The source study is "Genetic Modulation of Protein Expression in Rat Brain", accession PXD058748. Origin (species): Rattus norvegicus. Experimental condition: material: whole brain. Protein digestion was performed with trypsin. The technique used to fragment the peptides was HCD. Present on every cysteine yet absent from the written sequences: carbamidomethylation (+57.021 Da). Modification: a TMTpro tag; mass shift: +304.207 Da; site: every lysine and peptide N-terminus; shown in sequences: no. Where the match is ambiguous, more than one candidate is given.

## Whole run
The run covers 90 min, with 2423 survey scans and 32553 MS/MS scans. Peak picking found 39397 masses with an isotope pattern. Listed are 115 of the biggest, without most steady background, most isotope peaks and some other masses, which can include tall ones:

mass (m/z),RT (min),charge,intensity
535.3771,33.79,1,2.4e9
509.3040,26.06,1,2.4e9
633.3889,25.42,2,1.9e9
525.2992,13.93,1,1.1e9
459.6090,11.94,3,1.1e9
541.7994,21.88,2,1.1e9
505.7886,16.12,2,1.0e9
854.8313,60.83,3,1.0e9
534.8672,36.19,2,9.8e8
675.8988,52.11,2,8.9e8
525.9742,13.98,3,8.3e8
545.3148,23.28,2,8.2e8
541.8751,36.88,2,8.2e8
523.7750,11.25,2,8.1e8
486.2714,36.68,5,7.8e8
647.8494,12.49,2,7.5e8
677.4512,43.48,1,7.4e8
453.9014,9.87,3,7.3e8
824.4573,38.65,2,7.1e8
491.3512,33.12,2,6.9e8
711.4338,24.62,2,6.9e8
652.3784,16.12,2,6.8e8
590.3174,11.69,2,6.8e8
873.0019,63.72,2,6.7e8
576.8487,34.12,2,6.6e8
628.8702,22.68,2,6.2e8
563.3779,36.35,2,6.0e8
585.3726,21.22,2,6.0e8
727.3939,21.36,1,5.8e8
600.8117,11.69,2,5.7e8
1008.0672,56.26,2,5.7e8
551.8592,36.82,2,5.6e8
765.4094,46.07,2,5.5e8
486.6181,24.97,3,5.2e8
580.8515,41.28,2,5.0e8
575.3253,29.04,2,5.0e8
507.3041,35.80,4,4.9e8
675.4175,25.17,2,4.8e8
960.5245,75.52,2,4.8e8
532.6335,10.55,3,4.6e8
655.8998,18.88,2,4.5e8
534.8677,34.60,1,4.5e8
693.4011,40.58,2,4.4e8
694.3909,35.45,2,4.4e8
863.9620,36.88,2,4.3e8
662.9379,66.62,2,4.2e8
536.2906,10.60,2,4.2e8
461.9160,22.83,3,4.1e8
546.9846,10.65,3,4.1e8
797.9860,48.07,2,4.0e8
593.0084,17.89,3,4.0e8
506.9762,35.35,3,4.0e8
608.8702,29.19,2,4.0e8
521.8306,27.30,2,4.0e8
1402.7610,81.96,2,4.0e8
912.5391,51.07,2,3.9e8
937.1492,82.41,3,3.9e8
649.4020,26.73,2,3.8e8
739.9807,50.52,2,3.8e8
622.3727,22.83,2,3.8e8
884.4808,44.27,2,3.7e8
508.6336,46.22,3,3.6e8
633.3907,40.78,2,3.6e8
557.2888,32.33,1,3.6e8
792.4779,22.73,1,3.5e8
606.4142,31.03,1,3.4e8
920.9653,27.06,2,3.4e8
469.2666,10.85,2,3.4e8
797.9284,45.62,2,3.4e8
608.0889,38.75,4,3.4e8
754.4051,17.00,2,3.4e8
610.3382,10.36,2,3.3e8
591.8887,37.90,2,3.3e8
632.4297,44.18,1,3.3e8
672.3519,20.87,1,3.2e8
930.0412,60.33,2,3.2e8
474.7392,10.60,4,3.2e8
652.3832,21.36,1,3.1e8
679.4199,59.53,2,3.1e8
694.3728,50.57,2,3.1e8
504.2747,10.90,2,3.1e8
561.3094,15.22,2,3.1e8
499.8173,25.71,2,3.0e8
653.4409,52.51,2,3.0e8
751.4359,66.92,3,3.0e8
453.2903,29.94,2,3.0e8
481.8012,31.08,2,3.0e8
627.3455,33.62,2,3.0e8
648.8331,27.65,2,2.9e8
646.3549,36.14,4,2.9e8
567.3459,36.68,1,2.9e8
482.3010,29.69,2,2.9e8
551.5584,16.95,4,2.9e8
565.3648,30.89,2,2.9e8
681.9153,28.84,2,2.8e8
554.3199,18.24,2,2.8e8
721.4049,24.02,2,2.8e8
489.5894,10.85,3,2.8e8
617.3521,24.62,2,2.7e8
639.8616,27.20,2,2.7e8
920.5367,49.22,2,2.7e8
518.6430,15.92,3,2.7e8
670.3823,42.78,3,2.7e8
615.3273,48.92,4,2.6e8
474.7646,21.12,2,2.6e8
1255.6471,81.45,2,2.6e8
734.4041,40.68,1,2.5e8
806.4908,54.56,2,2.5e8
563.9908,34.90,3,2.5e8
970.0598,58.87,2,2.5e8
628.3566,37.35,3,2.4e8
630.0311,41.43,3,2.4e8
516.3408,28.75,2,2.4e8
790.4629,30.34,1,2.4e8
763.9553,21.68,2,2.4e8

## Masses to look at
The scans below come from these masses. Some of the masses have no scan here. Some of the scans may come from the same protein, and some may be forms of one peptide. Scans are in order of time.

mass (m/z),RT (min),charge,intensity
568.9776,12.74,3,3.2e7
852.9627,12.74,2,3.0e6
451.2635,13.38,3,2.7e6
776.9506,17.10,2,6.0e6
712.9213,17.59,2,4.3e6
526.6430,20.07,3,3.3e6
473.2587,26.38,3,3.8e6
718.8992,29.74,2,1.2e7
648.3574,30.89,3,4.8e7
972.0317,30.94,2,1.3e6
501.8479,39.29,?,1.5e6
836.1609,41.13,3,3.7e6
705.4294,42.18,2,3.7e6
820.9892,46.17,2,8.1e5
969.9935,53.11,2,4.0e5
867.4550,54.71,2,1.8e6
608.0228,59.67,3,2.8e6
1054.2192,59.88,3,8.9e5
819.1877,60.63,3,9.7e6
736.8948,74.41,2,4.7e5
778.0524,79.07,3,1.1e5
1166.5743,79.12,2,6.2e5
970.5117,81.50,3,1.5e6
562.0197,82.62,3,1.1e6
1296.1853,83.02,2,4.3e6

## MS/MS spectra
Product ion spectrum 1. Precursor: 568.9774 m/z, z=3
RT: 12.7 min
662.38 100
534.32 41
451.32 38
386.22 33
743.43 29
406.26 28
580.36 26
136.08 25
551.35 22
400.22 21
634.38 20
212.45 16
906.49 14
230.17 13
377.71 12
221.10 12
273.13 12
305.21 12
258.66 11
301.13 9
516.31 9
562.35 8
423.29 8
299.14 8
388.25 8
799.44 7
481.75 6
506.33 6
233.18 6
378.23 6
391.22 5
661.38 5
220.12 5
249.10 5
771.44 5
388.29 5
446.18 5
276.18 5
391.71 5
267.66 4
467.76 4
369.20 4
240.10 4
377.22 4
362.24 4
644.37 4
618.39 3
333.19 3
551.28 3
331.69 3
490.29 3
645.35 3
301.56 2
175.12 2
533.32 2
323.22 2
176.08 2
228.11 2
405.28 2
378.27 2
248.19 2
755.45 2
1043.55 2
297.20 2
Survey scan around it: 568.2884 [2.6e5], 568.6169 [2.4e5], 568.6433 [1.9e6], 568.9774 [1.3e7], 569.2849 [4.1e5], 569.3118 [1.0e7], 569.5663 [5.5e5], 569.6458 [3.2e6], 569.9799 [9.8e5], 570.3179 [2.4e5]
Match: TQQHYYEK - almost certain, 99%
Protein: Alpha-1,4 glucan phosphorylase (Pygm, G3V8V3)
Fragment annotation:
451.32	y1
580.36	y2
743.43	y3
906.49	y4
1043.55	y5
406.26	b1
534.32	b2
662.38	b3
799.44	b4
400.22	b4++
481.75	b5++
562.35	y2-H2O
516.31	b2-H2O
644.37	b3-H2O
645.35	b3-NH3
391.22	b4-H2O++
391.71	b4-NH3++
378.27	a1
506.33	a2
634.38	a3
771.44	a4
273.13	internal HY-CO
301.13	internal HY
136.08	imm. Y
305.21	intact tag

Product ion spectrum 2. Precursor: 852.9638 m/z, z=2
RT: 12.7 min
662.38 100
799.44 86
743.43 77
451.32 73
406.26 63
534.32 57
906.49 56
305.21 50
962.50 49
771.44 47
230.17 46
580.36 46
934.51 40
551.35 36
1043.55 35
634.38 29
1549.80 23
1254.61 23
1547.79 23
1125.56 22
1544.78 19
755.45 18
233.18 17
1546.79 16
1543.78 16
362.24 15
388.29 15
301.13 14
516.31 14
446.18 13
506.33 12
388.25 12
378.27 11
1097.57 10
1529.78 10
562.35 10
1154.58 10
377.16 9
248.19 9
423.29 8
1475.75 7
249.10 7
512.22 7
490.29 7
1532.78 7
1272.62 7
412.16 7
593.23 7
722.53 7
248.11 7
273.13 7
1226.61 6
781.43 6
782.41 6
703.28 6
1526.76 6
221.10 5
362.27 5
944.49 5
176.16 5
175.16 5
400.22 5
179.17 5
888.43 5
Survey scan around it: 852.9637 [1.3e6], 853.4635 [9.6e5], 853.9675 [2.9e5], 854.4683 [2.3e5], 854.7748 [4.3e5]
The same neutral mass as scan 1, at another charge and at about the same time. Shared peaks include that scan's b3, b4, b4++, y1, y2, y3, y4 and y5.
Match: TQQHYYEK - almost certain, 99%
Protein: Alpha-1,4 glucan phosphorylase (Pygm, G3V8V3)
Fragment annotation:
451.32	y1
580.36	y2
743.43	y3
906.49	y4
1043.55	y5
406.26	b1
534.32	b2
662.38	b3
799.44	b4
400.22	b4++
962.50	b5
1125.56	b6
1254.61	b7
562.35	y2-H2O
1154.58	y6-NH3
516.31	b2-H2O
781.43	b4-H2O
782.41	b4-NH3
944.49	b5-H2O
378.27	a1
506.33	a2
634.38	a3
771.44	a4
934.51	a5
1097.57	a6
1226.61	a7
273.13	internal HY-CO
301.13	internal HY
593.23	internal HYYE
305.21	intact tag

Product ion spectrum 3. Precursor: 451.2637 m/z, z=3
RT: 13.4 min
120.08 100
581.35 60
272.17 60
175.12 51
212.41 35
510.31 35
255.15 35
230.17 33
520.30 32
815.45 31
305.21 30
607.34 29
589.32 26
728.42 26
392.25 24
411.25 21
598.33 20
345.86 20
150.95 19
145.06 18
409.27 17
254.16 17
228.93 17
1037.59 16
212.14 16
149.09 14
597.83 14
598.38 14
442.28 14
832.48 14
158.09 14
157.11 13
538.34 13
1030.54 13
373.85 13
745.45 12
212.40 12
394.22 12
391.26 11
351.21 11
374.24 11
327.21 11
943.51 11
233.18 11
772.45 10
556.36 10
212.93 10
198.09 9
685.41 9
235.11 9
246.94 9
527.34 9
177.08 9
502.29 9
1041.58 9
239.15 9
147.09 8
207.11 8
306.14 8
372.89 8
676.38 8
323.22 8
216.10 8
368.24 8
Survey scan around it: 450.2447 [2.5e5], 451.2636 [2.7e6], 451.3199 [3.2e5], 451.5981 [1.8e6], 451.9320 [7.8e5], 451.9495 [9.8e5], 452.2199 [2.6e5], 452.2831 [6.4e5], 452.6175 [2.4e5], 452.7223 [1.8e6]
Match: SQSFAVRPR - almost certain, 99%
Protein: Caskin-1 (Caskin1, Q8VHK2)
Fragment annotation:
175.12	y1
272.17	y2
527.34	y4
598.38	y5
745.45	y6
832.48	y7
392.25	b1
520.30	b2
607.34	b3
157.11	y1-H2O
158.09	y1-NH3
254.16	y2-H2O
255.15	y2-NH3
411.25	y3-NH3
510.31	y4-NH3
581.35	y5-NH3
728.42	y6-NH3
815.45	y7-NH3
943.51	y8-NH3
502.29	b2-H2O
198.09	internal QS-H2O
207.11	internal SF-CO
216.10	internal QS
235.11	internal SF
306.14	internal SFA
327.21	internal AVR
120.08	imm. F
305.21	intact tag

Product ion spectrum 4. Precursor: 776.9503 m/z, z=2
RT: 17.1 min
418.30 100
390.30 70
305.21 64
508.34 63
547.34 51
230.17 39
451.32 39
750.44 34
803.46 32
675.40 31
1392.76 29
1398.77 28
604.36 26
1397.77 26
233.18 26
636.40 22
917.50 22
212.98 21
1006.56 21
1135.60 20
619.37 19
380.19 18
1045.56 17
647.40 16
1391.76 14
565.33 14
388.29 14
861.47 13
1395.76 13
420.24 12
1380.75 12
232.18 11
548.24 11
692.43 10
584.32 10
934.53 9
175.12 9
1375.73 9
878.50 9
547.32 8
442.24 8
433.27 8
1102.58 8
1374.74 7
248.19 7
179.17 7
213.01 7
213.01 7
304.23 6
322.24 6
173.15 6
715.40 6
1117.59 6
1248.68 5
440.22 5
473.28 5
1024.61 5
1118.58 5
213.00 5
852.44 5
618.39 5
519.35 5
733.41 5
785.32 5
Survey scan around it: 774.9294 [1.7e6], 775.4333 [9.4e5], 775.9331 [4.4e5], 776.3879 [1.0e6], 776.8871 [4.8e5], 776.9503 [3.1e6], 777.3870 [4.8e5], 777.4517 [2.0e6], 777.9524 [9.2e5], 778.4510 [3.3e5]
Match: IEGAQNQGK - almost certain, 99%
Protein: Ribosome-binding protein 1 (Rrbp1, F1M853)
Fragment annotation:
451.32	y1
508.34	y2
636.40	y3
750.44	y4
878.50	y5
1006.56	y7
1135.60	y8
418.30	b1
547.34	b2
604.36	b3
675.40	b4
803.46	b5
917.50	b6
1045.56	b7
1102.58	b8
618.39	y3-H2O
619.37	y3-NH3
733.41	y4-NH3
861.47	y5-NH3
1117.59	y8-H2O
1118.58	y8-NH3
390.30	a1
519.35	a2
647.40	a4
305.21	intact tag

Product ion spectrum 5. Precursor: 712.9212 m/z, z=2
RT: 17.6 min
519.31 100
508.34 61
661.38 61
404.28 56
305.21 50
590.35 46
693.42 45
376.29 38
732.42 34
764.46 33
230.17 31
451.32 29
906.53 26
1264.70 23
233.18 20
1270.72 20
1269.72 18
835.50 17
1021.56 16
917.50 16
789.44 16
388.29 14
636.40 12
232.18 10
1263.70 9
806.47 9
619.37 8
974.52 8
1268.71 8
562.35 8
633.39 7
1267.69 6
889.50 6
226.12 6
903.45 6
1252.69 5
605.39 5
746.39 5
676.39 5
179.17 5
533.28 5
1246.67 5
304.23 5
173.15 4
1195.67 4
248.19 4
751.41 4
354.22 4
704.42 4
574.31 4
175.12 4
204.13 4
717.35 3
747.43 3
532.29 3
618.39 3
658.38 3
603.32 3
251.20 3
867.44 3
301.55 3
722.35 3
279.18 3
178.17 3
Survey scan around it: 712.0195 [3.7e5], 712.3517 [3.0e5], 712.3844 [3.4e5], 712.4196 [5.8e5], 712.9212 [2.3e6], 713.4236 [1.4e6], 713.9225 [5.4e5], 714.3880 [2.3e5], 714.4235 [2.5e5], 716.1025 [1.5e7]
Match: VDAAAGQGK - almost certain, 99%
Protein: Ribosome-binding protein 1 (Rrbp1, F1M853)
Fragment annotation:
451.32	y1
508.34	y2
636.40	y3
693.42	y4
764.46	y5
835.50	y6
906.53	y7
1021.56	y8
404.28	b1
519.31	b2
590.35	b3
661.38	b4
732.42	b5
789.44	b6
917.50	b7
974.52	b8
618.39	y3-H2O
619.37	y3-NH3
676.39	y4-NH3
747.43	y5-NH3
889.50	y7-NH3
376.29	a1
562.35	a3
633.39	a4
704.42	a5
305.21	intact tag

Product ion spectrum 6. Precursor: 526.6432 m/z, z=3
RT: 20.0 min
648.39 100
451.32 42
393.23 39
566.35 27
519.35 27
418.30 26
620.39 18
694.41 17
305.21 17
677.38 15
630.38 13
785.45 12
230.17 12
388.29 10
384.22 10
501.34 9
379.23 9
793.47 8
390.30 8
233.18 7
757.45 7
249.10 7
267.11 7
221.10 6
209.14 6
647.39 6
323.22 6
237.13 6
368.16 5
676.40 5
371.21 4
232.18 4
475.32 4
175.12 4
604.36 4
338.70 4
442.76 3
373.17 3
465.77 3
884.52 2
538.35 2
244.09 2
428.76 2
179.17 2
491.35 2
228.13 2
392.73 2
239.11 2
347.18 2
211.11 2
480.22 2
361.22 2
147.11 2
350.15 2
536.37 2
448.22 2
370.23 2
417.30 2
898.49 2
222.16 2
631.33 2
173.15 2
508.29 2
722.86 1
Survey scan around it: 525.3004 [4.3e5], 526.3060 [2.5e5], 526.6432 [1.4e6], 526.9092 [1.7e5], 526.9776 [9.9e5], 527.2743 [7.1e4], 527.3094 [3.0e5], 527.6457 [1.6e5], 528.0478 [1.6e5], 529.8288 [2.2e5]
Match: LTEHVQDK - almost certain, 99%
Protein: 1-acylglycerol-3-phosphate O-acyltransferase 6 (Lysophosphatidic acid acyltransferase, zeta) (Gpat4, Q0ZFS7)
Fragment annotation:
451.32	y1
566.35	y2
694.41	y3
793.47	y4
465.77	y5++
418.30	b1
519.35	b2
648.39	b3
785.45	b4
393.23	b4++
884.52	b5
442.76	b5++
676.40	y3-H2O
677.38	y3-NH3
338.70	y3-H2O++
501.34	b2-H2O
630.38	b3-H2O
384.22	b4-H2O++
390.30	a1
491.35	a2
620.39	a3
757.45	a4
209.14	internal HV-CO
228.13	internal VQ
237.13	internal HV
239.11	internal EH-CO
244.09	internal QD
249.10	internal EH-H2O
267.11	internal EH
350.15	internal TEH-H2O
368.16	internal TEH
480.22	internal HVQD
305.21	intact tag

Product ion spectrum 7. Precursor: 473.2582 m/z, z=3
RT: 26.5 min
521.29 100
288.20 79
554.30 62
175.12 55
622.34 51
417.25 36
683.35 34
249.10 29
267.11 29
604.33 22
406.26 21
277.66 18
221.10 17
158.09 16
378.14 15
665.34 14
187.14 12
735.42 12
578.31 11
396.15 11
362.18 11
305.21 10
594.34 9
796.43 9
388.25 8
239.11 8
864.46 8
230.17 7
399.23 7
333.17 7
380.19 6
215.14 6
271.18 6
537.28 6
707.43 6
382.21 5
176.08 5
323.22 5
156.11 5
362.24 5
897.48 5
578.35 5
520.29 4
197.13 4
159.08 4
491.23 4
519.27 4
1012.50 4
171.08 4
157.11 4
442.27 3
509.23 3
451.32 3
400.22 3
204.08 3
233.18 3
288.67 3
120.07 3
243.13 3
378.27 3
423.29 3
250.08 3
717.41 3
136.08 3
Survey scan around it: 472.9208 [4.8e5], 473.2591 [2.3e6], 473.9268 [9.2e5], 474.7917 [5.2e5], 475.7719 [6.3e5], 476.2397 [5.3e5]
Match: TDTLEHELR - almost certain, 99%
Protein: Tax1-binding protein 1 homolog (Tax1bp1, Q66HA4)
Fragment annotation:
175.12	y1
288.20	y2
417.25	y3
554.30	y4
277.66	y4++
683.35	y5
796.43	y6
897.48	y7
1012.50	y8
406.26	b1
521.29	b2
622.34	b3
735.42	b4
864.46	b5
157.11	y1-H2O
158.09	y1-NH3
271.18	y2-NH3
399.23	y3-H2O
400.22	y3-NH3
537.28	y4-NH3
665.34	y5-H2O
333.17	y5-H2O++
604.33	b3-H2O
717.41	b4-H2O
378.27	a1
594.34	a3
707.43	a4
187.14	internal TL-CO
197.13	internal TL-H2O
215.14	internal TL
239.11	internal EH-CO
243.13	internal LE
249.10	internal EH-H2O
267.11	internal EH
362.18	internal LEH-H2O
378.14	internal EHE-H2O
380.19	internal LEH
396.15	internal EHE
509.23	internal LEHE
305.21	intact tag

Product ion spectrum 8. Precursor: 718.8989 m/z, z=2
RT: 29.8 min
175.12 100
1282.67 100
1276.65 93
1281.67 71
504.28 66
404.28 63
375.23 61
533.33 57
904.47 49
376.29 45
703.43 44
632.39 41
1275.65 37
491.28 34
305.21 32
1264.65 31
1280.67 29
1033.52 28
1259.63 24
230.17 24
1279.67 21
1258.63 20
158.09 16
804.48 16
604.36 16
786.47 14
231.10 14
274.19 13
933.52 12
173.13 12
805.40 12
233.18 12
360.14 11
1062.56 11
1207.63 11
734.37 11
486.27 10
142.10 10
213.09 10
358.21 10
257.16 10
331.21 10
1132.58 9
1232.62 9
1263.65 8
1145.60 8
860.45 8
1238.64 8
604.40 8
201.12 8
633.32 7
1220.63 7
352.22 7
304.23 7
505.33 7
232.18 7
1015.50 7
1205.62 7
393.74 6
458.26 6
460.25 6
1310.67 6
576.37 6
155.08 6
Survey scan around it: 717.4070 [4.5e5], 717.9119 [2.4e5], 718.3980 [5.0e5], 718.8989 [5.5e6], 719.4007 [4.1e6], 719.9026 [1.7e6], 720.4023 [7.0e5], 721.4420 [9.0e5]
Match: VEVATEETVR - almost certain, 99%
Protein: Isoform L of Band 4.1-like protein 1 (Epb41l1, Q9WTP0-2) (or a close relative)
Fragment annotation:
175.12	y1
274.19	y2
375.23	y3
504.28	y4
633.32	y5
734.37	y6
805.40	y7
904.47	y8
1033.52	y9
404.28	b1
533.33	b2
632.39	b3
703.43	b4
804.48	b5
933.52	b6
1062.56	b7
158.09	y1-NH3
257.16	y2-NH3
358.21	y3-NH3
486.27	y4-H2O
1015.50	y9-H2O
786.47	b5-H2O
1145.60	b8-H2O
376.29	a1
505.33	a2
604.40	a3
173.13	internal TV-CO
201.12	internal TV
213.09	internal TE-H2O
231.10	internal TE
360.14	internal TEE
305.21	intact tag

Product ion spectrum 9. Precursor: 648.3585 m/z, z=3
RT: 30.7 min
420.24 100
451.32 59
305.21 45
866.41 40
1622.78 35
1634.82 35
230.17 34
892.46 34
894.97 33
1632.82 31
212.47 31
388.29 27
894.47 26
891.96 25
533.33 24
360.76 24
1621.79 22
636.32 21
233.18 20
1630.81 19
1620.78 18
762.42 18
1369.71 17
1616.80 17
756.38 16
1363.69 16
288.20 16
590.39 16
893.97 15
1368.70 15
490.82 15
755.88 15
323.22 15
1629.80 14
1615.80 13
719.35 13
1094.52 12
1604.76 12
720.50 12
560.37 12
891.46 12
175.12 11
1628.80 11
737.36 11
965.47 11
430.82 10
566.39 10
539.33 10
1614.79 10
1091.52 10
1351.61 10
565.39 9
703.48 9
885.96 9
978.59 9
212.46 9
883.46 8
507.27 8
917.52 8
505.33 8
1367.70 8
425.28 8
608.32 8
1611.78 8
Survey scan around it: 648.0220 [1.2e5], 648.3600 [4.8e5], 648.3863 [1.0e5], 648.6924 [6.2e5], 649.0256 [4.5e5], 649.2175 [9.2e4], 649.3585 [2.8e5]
Match: DSETEVEELRK - almost certain, 99%
Protein: Oxidation resistance protein 1 (Oxr1, Q4V8B0)
Fragment annotation:
451.32	y1
720.50	y3
360.76	y3++
425.28	y4++
978.59	y5
539.33	y6++
762.42	y10++
420.24	b1
507.27	b2
636.32	b3
737.36	b4
866.41	b5
965.47	b6
1094.52	b7
590.39	y2-NH3
703.48	y3-NH3
719.35	b4-H2O
608.32	a3
305.21	intact tag

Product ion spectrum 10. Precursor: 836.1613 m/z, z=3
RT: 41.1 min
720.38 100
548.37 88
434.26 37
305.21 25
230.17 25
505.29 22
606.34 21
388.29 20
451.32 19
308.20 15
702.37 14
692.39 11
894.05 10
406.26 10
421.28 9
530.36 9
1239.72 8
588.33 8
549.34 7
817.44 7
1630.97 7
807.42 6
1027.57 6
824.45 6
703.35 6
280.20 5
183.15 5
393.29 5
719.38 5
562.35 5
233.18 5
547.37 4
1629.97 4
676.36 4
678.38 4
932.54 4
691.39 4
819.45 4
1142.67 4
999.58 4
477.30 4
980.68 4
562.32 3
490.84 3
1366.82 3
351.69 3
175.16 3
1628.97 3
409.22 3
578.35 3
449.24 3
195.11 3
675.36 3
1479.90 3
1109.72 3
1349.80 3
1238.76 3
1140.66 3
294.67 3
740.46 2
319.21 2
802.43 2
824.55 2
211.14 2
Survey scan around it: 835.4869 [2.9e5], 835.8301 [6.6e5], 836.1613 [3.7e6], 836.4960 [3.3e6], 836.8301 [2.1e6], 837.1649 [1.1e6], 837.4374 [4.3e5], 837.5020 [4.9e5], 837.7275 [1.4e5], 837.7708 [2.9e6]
Match: EATNPPIIQEEKPK - almost certain, 99%
Protein: Protein disulfide-isomerase A3 (Pdia3, P11598)
Fragment annotation:
451.32	y1
548.37	y2
980.68	y3
490.84	y3++
1109.72	y4
1238.76	y5
1366.82	y6
1479.90	y7
740.46	y7++
894.05	y10++
434.26	b1
505.29	b2
606.34	b3
720.38	b4
817.44	b5
1027.57	b7
1140.66	b8
530.36	y2-H2O
1349.80	y6-NH3
588.33	b3-H2O
702.37	b4-H2O
703.35	b4-NH3
406.26	a1
477.30	a2
578.35	a3
692.39	a4
999.58	a7
183.15	internal PI-CO
195.11	internal PP
211.14	internal PI
308.20	internal PPI
421.28	internal PPII
549.34	internal PPIIQ
562.35	internal EK
678.38	internal PPIIQE
691.39	internal EEK
819.45	internal QEEK
305.21	intact tag

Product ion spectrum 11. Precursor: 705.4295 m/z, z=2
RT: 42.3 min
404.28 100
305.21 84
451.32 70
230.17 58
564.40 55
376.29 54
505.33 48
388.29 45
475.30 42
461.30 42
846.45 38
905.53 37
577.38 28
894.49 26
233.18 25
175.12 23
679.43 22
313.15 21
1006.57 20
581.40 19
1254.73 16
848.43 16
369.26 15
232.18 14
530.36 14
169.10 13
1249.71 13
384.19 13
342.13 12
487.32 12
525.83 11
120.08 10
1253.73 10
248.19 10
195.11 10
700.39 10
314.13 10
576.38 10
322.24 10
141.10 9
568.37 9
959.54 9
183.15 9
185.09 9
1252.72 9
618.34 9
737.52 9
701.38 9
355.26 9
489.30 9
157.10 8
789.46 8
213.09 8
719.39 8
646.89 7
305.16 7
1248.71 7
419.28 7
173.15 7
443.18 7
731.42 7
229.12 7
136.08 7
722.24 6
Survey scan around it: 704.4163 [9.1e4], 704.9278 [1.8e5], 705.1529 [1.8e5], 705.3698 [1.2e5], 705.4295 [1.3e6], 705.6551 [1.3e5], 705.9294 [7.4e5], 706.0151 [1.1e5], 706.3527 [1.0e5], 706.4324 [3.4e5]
Match: VTPEDLK - highly likely, 95%
Protein: Acetyl-CoA carboxylase 1 (Acaca, P11497) (or a close relative)
Fragment annotation:
451.32	y1
564.40	y2
679.43	y3
905.53	y5
1006.57	y6
404.28	b1
505.33	b2
731.42	b4
846.45	b5
959.54	b6
487.32	b2-H2O
376.29	a1
342.13	internal PED
443.18	internal TPED
305.21	intact tag

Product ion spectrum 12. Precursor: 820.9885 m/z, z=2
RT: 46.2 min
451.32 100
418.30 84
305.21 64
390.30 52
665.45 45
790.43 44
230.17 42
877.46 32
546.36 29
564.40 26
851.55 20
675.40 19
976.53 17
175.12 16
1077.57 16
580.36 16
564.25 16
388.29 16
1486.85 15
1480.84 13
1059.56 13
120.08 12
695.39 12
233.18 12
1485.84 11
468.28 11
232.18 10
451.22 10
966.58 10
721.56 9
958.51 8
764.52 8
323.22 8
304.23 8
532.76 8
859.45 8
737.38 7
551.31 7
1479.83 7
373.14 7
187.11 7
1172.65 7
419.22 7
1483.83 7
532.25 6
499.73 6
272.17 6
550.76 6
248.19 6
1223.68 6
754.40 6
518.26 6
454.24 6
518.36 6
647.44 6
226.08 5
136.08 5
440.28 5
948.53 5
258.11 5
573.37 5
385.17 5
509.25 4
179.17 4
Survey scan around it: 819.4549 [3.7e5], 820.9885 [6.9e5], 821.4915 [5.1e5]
Match: IQEDSVTLK - almost certain, 99%
Protein: RUN and FYVE domain containing 3 (Rufy3, A0A8I6ARF6)
Fragment annotation:
451.32	y1
564.40	y2
665.45	y3
764.52	y4
851.55	y5
966.58	y6
1223.68	y8
418.30	b1
546.36	b2
675.40	b3
790.43	b4
877.46	b5
976.53	b6
1077.57	b7
647.44	y3-H2O
859.45	b5-H2O
958.51	b6-H2O
1059.56	b7-H2O
1172.65	b8-H2O
390.30	a1
518.36	a2
948.53	a6
187.11	internal SV
258.11	internal QE
373.14	internal QED
305.21	intact tag

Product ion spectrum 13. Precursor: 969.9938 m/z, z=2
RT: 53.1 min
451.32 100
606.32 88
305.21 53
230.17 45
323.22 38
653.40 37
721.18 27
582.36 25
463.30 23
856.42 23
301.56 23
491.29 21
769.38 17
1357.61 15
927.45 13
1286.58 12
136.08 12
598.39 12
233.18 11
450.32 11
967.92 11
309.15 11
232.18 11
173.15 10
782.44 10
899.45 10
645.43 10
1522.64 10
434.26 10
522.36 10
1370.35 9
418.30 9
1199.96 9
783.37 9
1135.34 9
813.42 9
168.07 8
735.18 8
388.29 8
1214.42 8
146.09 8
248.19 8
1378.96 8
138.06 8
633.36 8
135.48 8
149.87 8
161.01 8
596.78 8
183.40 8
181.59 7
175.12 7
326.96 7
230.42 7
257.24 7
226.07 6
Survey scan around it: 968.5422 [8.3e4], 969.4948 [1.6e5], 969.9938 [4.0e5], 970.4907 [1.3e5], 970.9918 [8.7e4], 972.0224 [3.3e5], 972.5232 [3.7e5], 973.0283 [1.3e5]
Match: WDYSATEEAMK - almost certain, 99%
Protein: Lariat debranching enzyme (Dbr1, A6I2E0)
Fragment annotation:
451.32	y1
582.36	y2
653.40	y3
782.44	y4
491.29	b1
606.32	b2
769.38	b3
856.42	b4
927.45	b5
1286.58	b8
1357.61	b9
463.30	a1
899.45	a5
136.08	imm. Y
305.21	intact tag

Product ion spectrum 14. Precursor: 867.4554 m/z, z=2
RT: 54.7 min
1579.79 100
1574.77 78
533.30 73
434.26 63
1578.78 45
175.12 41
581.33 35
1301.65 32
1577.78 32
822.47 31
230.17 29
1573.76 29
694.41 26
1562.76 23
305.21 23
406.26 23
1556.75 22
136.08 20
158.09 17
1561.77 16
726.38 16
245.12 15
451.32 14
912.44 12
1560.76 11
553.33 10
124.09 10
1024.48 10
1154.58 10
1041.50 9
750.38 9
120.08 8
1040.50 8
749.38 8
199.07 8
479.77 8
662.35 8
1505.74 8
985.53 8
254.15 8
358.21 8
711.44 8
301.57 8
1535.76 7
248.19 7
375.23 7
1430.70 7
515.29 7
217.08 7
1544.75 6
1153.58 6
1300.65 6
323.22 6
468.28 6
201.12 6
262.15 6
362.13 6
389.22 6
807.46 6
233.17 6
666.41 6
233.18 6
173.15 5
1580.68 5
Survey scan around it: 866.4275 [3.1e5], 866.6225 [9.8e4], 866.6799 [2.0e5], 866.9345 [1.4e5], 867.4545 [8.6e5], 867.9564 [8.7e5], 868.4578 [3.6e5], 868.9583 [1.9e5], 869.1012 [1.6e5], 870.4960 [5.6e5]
Match: EFLQYSEGTLSR - almost certain, 99%
Protein: Activity-regulated cytoskeleton-associated protein (Arc, Q63053)
Fragment annotation:
175.12	y1
262.15	y2
375.23	y3
533.30	y5
662.35	y6
749.38	y7
912.44	y8
1040.50	y9
1153.58	y10
1300.65	y11
434.26	b1
581.33	b2
694.41	b3
822.47	b4
985.53	b5
158.09	y1-NH3
245.12	y2-NH3
358.21	y3-NH3
515.29	y5-H2O
406.26	a1
553.33	a2
666.41	a3
199.07	internal SE-H2O
201.12	internal LS
217.08	internal SE
389.22	internal FLQ
120.08	imm. F
136.08	imm. Y
305.21	intact tag
1041.50	y9 isotope

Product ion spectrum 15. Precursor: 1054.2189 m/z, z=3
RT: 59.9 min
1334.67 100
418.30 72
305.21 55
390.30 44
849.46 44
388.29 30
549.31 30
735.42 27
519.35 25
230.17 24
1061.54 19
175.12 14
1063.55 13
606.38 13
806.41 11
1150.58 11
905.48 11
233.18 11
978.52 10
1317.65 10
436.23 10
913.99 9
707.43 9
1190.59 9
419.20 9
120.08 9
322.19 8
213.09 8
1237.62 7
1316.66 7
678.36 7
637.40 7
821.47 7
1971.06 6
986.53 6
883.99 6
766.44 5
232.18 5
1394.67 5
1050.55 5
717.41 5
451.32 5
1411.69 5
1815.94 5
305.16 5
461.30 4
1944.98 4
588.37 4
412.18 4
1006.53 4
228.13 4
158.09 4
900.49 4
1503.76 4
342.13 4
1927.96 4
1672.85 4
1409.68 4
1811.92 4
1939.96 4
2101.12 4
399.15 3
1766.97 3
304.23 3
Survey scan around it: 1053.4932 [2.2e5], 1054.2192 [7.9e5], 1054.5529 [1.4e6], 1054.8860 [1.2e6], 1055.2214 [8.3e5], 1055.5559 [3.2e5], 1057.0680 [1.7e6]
Match: ITSENPDEGFKPSSGTVQELNFR - almost certain, 99%
Protein: Acetyl-CoA carboxylase 1 (Acaca, P11497)
Fragment annotation:
175.12	y1
322.19	y2
436.23	y3
549.31	y4
678.36	y5
806.41	y6
905.48	y7
1006.53	y8
1063.55	y9
1150.58	y10
1237.62	y11
1334.67	y12
1766.97	y13
883.99	y13++
1971.06	y15
1050.55	y16++
418.30	b1
519.35	b2
606.38	b3
735.42	b4
849.46	b5
1061.54	b7
1190.59	b8
1394.67	b10
913.99	b11++
158.09	y1-NH3
305.16	y2-NH3
419.20	y3-NH3
1316.66	y12-H2O
1317.65	y12-NH3
588.37	b3-H2O
717.41	b4-H2O
390.30	a1
707.43	a4
821.47	a5
213.09	internal PD
228.13	internal VQ
342.13	internal PDE
399.15	internal PDEG
637.40	internal GFK
766.44	internal EGFK
978.52	internal PDEGFK
120.08	imm. F
305.21	intact tag

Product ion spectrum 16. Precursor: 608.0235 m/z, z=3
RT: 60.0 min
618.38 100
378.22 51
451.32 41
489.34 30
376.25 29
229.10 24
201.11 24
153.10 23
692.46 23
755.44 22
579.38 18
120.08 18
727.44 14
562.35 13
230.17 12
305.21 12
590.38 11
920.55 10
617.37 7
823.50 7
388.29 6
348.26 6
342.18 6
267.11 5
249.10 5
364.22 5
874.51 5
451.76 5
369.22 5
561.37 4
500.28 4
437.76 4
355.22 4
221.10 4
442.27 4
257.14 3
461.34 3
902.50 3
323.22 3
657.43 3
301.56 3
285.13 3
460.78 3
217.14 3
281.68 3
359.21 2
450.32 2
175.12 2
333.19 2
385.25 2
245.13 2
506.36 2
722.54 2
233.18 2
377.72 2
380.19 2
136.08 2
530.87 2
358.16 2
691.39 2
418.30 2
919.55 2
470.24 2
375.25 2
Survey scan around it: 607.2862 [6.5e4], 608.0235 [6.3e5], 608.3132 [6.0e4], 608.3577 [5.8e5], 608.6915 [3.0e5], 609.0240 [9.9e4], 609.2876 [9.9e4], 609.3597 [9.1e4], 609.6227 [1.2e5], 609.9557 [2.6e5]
Match: ALEHFPMLQK - almost certain, 99%
Protein: Glycerol-3-phosphate dehydrogenase, mitochondrial (Gpd2, P35571)
Fragment annotation:
451.32	y1
579.38	y2
692.46	y3
823.50	y4
920.55	y5
460.78	y5++
376.25	b1
489.34	b2
618.38	b3
755.44	b4
378.22	b4++
902.50	b5
451.76	b5++
500.28	b6++
561.37	y2-H2O
562.35	y2-NH3
281.68	y2-NH3++
369.22	b4-H2O++
348.26	a1
461.34	a2
590.38	a3
727.44	a4
874.51	a5
201.11	internal PM-CO
229.10	internal PM
245.13	internal FP
249.10	internal EH-H2O
257.14	internal HF-CO
267.11	internal EH
285.13	internal HF
342.18	internal PML
380.19	internal LEH
470.24	internal PMLQ
120.08	imm. F
305.21	intact tag

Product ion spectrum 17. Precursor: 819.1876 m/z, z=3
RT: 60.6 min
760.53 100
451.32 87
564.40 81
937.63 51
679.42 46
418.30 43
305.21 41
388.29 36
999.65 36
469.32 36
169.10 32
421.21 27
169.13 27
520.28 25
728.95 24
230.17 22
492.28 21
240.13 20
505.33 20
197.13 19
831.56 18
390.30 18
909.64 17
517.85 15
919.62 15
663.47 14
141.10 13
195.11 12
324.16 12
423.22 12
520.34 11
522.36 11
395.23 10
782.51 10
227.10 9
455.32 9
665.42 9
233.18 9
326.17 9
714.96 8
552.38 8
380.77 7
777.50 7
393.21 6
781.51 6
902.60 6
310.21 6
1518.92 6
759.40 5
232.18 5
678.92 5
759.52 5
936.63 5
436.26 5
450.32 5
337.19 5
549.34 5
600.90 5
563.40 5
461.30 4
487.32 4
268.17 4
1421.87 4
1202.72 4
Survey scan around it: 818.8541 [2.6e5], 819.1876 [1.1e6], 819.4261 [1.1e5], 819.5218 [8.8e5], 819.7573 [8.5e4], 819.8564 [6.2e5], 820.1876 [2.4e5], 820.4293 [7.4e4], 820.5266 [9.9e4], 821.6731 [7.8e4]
Match: ISKPPPEVPAAPVLK - almost certain, 99%
Protein: Gamma-aminobutyric acid receptor subunit alpha-4 (Gabra4, P28471)
Fragment annotation:
451.32	y1
564.40	y2
663.47	y3
760.53	y4
380.77	y4++
831.56	y5
902.60	y6
999.65	y7
1421.87	y11
1518.92	y12
418.30	b1
505.33	b2
937.63	b3
469.32	b3++
517.85	b4++
679.42	b7++
728.95	b8++
487.32	b2-H2O
919.62	b3-H2O
390.30	a1
909.64	a3
141.10	internal PA-CO
169.10	internal PA
169.13	internal VP-CO
195.11	internal PP
197.13	internal VP
227.10	internal PE
240.13	internal PAA
268.17	internal VPA
310.21	internal PVL
324.16	internal PPE
326.17	internal PEV
337.19	internal PAAP
421.21	internal PPPE
423.22	internal PPEV
436.26	internal PAAPV
520.28	internal PPPEV
520.34	internal SK
549.34	internal PAAPVL
305.21	intact tag

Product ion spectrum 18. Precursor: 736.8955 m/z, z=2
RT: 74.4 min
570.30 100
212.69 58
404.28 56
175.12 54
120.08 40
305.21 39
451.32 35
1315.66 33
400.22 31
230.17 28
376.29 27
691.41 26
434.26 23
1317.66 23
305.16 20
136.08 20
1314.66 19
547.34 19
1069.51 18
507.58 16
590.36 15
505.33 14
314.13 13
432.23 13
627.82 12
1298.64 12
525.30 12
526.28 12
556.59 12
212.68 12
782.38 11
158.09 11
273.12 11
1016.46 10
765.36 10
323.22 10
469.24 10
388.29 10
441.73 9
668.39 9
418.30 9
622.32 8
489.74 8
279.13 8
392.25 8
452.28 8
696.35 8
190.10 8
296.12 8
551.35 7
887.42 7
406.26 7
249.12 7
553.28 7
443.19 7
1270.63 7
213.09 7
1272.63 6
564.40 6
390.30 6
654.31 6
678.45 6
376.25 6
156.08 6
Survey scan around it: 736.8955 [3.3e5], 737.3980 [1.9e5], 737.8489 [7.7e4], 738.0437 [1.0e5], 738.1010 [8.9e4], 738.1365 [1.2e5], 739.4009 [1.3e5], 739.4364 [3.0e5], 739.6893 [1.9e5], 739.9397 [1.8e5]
Match: VWTPDTFFR - highly likely, 95%
Protein: Gamma-aminobutyric acid receptor subunit alpha-4 (Gabra4, P28471)
Fragment annotation:
175.12	y1
570.30	y4
782.38	y6
1069.51	y8
404.28	b1
590.36	b2
691.41	b3
158.09	y1-NH3
305.16	y2-NH3
553.28	y4-NH3
765.36	y6-NH3
376.29	a1
296.12	internal TPD-H2O
314.13	internal TPD
120.08	imm. F
305.21	intact tag

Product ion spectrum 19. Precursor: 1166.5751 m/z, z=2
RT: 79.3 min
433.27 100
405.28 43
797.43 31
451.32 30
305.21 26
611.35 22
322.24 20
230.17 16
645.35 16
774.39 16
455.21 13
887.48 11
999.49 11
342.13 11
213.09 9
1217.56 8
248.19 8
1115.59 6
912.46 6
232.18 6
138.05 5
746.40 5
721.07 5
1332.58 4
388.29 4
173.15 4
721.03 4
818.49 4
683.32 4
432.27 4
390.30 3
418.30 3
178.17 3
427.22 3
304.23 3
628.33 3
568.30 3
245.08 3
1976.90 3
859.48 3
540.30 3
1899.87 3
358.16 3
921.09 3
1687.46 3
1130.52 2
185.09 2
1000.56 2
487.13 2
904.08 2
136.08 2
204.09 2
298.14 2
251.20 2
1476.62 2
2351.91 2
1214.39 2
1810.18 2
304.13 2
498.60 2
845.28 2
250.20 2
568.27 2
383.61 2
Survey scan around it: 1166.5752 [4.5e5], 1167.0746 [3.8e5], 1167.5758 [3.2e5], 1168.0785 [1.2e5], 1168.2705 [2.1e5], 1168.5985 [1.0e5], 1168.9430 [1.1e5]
Match: QPDELLDSMSDWCK - almost certain, 99%
Protein: Oligoribonuclease, mitochondrial (Rexo2, Q5U1X1)
Fragment annotation:
451.32	y1
611.35	y2
797.43	y3
912.46	y4
999.49	y5
1130.52	y6
1217.56	y7
1332.58	y8
1899.87	y13
433.27	b1
645.35	b3
774.39	b4
887.48	b5
1000.56	b6
1115.59	b7
628.33	b3-NH3
405.28	a1
746.40	a4
859.48	a5
185.09	internal PD-CO
213.09	internal PD
245.08	internal DE
342.13	internal PDE
358.16	internal DEL
455.21	internal PDEL
568.30	internal PDELL
683.32	internal PDELLD
305.21	intact tag

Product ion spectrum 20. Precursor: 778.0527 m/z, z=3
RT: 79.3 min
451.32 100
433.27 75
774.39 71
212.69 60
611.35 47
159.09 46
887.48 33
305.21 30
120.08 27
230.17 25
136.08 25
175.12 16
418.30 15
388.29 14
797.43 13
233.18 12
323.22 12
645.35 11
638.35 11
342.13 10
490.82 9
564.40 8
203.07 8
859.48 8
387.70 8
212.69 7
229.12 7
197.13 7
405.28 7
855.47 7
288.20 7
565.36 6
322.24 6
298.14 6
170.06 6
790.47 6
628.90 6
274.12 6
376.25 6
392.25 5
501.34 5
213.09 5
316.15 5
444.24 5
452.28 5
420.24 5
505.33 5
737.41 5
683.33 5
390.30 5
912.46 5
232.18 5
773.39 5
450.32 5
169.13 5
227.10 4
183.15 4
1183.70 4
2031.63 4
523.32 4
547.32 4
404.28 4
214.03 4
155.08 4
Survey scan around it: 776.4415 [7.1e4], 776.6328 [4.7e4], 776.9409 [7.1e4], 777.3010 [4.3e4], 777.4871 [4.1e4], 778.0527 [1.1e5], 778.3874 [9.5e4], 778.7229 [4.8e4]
The same neutral mass as scan 19, at another charge and at about the same time. Shared peaks include that scan's b1, b3, b4, b5, y1, y2, y3 and y4.
Match: QPDELLDSMSDWCK - almost certain, 99%
Protein: Oligoribonuclease, mitochondrial (Rexo2, Q5U1X1)
Fragment annotation:
451.32	y1
611.35	y2
797.43	y3
912.46	y4
433.27	b1
645.35	b3
774.39	b4
887.48	b5
405.28	a1
859.48	a5
203.07	internal DS
213.09	internal PD
229.12	internal LD
298.14	internal LDS-H2O
316.15	internal LDS
342.13	internal PDE
683.33	internal PDELLD
159.09	imm. W
305.21	intact tag

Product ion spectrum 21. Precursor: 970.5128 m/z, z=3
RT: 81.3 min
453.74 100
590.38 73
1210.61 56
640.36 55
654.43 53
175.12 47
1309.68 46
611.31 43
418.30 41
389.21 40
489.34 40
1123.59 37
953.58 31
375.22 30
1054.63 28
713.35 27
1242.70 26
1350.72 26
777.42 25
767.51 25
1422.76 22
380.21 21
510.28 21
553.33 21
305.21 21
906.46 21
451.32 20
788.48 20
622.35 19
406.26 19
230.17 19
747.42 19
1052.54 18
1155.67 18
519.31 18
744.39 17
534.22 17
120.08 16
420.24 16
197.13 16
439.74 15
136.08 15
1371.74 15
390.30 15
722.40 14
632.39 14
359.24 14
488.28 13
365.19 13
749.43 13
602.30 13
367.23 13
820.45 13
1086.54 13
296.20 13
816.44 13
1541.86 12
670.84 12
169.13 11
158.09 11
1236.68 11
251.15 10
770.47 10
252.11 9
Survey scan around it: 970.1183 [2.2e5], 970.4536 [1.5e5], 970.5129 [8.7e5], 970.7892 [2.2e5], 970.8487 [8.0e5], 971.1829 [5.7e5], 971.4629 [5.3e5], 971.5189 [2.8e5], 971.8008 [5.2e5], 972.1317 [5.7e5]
Match: TFSHELSDFGLESTTGEIPVVAIR - almost certain, 99%
Protein: Protein disulfide-isomerase A3 (Pdia3, P11598)
Fragment annotation:
175.12	y1
359.24	y3
654.43	y6
767.51	y7
953.58	y9
1054.63	y10
1155.67	y11
1242.70	y12
1371.74	y13
1541.86	y15
406.26	b1
553.33	b2
640.36	b3
777.42	b4
389.21	b4++
906.46	b5
453.74	b5++
510.28	b6++
611.31	b8++
713.35	b10++
158.09	y1-NH3
622.35	b3-H2O
380.21	b4-H2O++
602.30	b8-H2O++
749.43	a4
169.13	internal PV-CO
197.13	internal PV
296.20	internal PVV
367.23	internal PVVA
120.08	imm. F
305.21	intact tag

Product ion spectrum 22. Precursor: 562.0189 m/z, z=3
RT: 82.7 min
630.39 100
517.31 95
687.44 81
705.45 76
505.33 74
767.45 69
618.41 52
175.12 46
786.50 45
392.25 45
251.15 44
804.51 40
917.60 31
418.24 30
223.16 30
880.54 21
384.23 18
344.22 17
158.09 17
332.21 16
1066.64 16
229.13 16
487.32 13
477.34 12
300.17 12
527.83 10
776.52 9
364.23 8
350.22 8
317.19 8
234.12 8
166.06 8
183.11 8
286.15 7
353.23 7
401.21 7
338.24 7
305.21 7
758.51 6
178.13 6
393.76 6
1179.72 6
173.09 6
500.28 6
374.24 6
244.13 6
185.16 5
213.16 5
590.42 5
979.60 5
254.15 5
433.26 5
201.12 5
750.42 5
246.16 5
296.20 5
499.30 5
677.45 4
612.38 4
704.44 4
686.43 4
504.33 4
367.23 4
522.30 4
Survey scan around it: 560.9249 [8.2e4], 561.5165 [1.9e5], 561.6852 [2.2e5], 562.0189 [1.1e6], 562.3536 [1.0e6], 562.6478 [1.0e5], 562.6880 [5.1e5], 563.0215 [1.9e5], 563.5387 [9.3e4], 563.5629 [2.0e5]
Match: SIISVIHLVTAAR - almost certain, 99%
Protein: CDP-diacylglycerol--inositol 3-phosphatidyltransferase (Cdipt, P70500)
Fragment annotation:
175.12	y1
246.16	y2
317.19	y3
418.24	y4
517.31	y5
630.39	y6
767.45	y7
384.23	y7++
880.54	y8
979.60	y9
1066.64	y10
1179.72	y11
392.25	b1
505.33	b2
618.41	b3
705.45	b4
804.51	b5
917.60	b6
527.83	b7++
158.09	y1-NH3
229.13	y2-NH3
300.17	y3-NH3
401.21	y4-NH3
499.30	y5-H2O
500.28	y5-NH3
612.38	y6-H2O
750.42	y7-NH3
487.32	b2-H2O
687.44	b4-H2O
786.50	b5-H2O
477.34	a2
590.42	a3
677.45	a4
776.52	a5
173.09	internal TA
183.11	internal IS-H2O
185.16	internal VI-CO
201.12	internal IS
213.16	internal VI
223.16	internal IH-CO
244.13	internal TAA
251.15	internal IH
350.22	internal VIH
364.23	internal IHL
305.21	intact tag

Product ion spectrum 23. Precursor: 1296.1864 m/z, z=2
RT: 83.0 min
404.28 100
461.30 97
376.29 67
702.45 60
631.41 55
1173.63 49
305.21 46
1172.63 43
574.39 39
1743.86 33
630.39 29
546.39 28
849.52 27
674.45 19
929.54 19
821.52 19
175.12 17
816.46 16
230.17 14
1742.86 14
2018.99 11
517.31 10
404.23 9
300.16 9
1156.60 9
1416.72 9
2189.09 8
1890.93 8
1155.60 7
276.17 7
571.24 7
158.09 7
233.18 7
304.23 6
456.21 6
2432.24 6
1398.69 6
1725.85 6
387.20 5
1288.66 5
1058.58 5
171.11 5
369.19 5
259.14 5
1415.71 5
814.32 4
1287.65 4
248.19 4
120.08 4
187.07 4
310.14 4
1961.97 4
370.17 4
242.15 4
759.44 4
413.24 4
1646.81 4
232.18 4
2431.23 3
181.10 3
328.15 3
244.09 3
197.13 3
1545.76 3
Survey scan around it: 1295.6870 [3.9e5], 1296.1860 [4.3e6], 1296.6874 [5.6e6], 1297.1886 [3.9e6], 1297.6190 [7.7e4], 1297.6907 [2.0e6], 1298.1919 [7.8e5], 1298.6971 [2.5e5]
Match: VGIGAFPTEQDNEIGELLQTR - almost certain, 99%
Protein: Adenylosuccinate synthetase isozyme 2 (Adss2, A6JGD7)
Fragment annotation:
175.12	y1
276.17	y2
404.23	y3
517.31	y4
630.39	y5
759.44	y6
816.46	y7
929.54	y8
1058.58	y9
1172.63	y10
1287.65	y11
1415.71	y12
1742.86	y15
404.28	b1
461.30	b2
574.39	b3
631.41	b4
702.45	b5
849.52	b6
1961.97	b16
158.09	y1-NH3
259.14	y2-NH3
387.20	y3-NH3
1155.60	y10-NH3
1398.69	y12-NH3
376.29	a1
546.39	a3
674.45	a5
821.52	a6
171.11	internal GI
187.07	internal GE
242.15	internal LQ
244.09	internal QD
300.16	internal EIG
310.14	internal PTE-H2O
328.15	internal PTE
413.24	internal IGEL
456.21	internal PTEQ
571.24	internal PTEQD
120.08	imm. F
305.21	intact tag
1156.60	y10-NH3 isotope
1173.63	y10 isotope
1288.66	y11 isotope

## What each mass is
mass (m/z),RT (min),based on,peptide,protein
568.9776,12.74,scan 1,TQQHYYEK,Pygm
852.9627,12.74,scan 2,TQQHYYEK,Pygm
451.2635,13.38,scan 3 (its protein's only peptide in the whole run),SQSFAVRPR,Caskin1 (rests on one peptide)
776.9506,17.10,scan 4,IEGAQNQGK,Rrbp1
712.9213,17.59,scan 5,VDAAAGQGK,Rrbp1
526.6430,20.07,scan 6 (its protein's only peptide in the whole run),LTEHVQDK,Gpat4 (rests on one peptide)
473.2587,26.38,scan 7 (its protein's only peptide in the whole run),TDTLEHELR,Tax1bp1 (rests on one peptide)
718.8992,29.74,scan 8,VEVATEETVR,Epb41l1 (or a close relative)
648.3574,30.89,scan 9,DSETEVEELRK,Oxr1
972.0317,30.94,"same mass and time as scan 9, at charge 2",DSETEVEELRK,Oxr1
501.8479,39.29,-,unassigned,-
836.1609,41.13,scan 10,EATNPPIIQEEKPK,Pdia3
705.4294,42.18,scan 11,VTPEDLK,Acaca (or a close relative)
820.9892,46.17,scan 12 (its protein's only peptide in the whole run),IQEDSVTLK,Rufy3 (rests on one peptide)
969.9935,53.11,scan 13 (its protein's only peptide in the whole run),WDYSATEEAMK,Dbr1 (rests on one peptide)
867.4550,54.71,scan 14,EFLQYSEGTLSR,Arc
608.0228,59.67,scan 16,ALEHFPMLQK,Gpd2
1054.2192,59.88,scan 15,ITSENPDEGFKPSSGTVQELNFR,Acaca
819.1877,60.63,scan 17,ISKPPPEVPAAPVLK,Gabra4
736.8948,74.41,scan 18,VWTPDTFFR,Gabra4
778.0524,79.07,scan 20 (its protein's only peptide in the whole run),QPDELLDSMSDWCK,Rexo2 (rests on one peptide)
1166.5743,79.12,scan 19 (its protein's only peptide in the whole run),QPDELLDSMSDWCK,Rexo2 (rests on one peptide)
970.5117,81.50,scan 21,TFSHELSDFGLESTTGEIPVVAIR,Pdia3
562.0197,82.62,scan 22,SIISVIHLVTAAR,Cdipt
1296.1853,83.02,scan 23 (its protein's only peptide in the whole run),VGIGAFPTEQDNEIGELLQTR,Adss2 (rests on one peptide)

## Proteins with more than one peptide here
- Scans 4 and 5: 2 peptides of Ribosome-binding protein 1 (Rrbp1, F1M853). These scans cover residues 412-420 and 642-650 of its 1453 residues.
- Scans 10 and 21: 2 peptides of Protein disulfide-isomerase A3 (Pdia3, P11598). These scans cover residues 306-329 and 483-496 of its 505 residues.
- Scans 11 and 15: 2 peptides of Acetyl-CoA carboxylase 1 (Acaca, P11497). These scans cover residues 156-162 and 509-531 of its 2345 residues. 1 of the peptides could also come from a close relative.
- Scans 17 and 18: 2 peptides of Gamma-aminobutyric acid receptor subunit alpha-4 (Gabra4, P28471). These scans cover residues 127-135 and 355-369 of its 552 residues.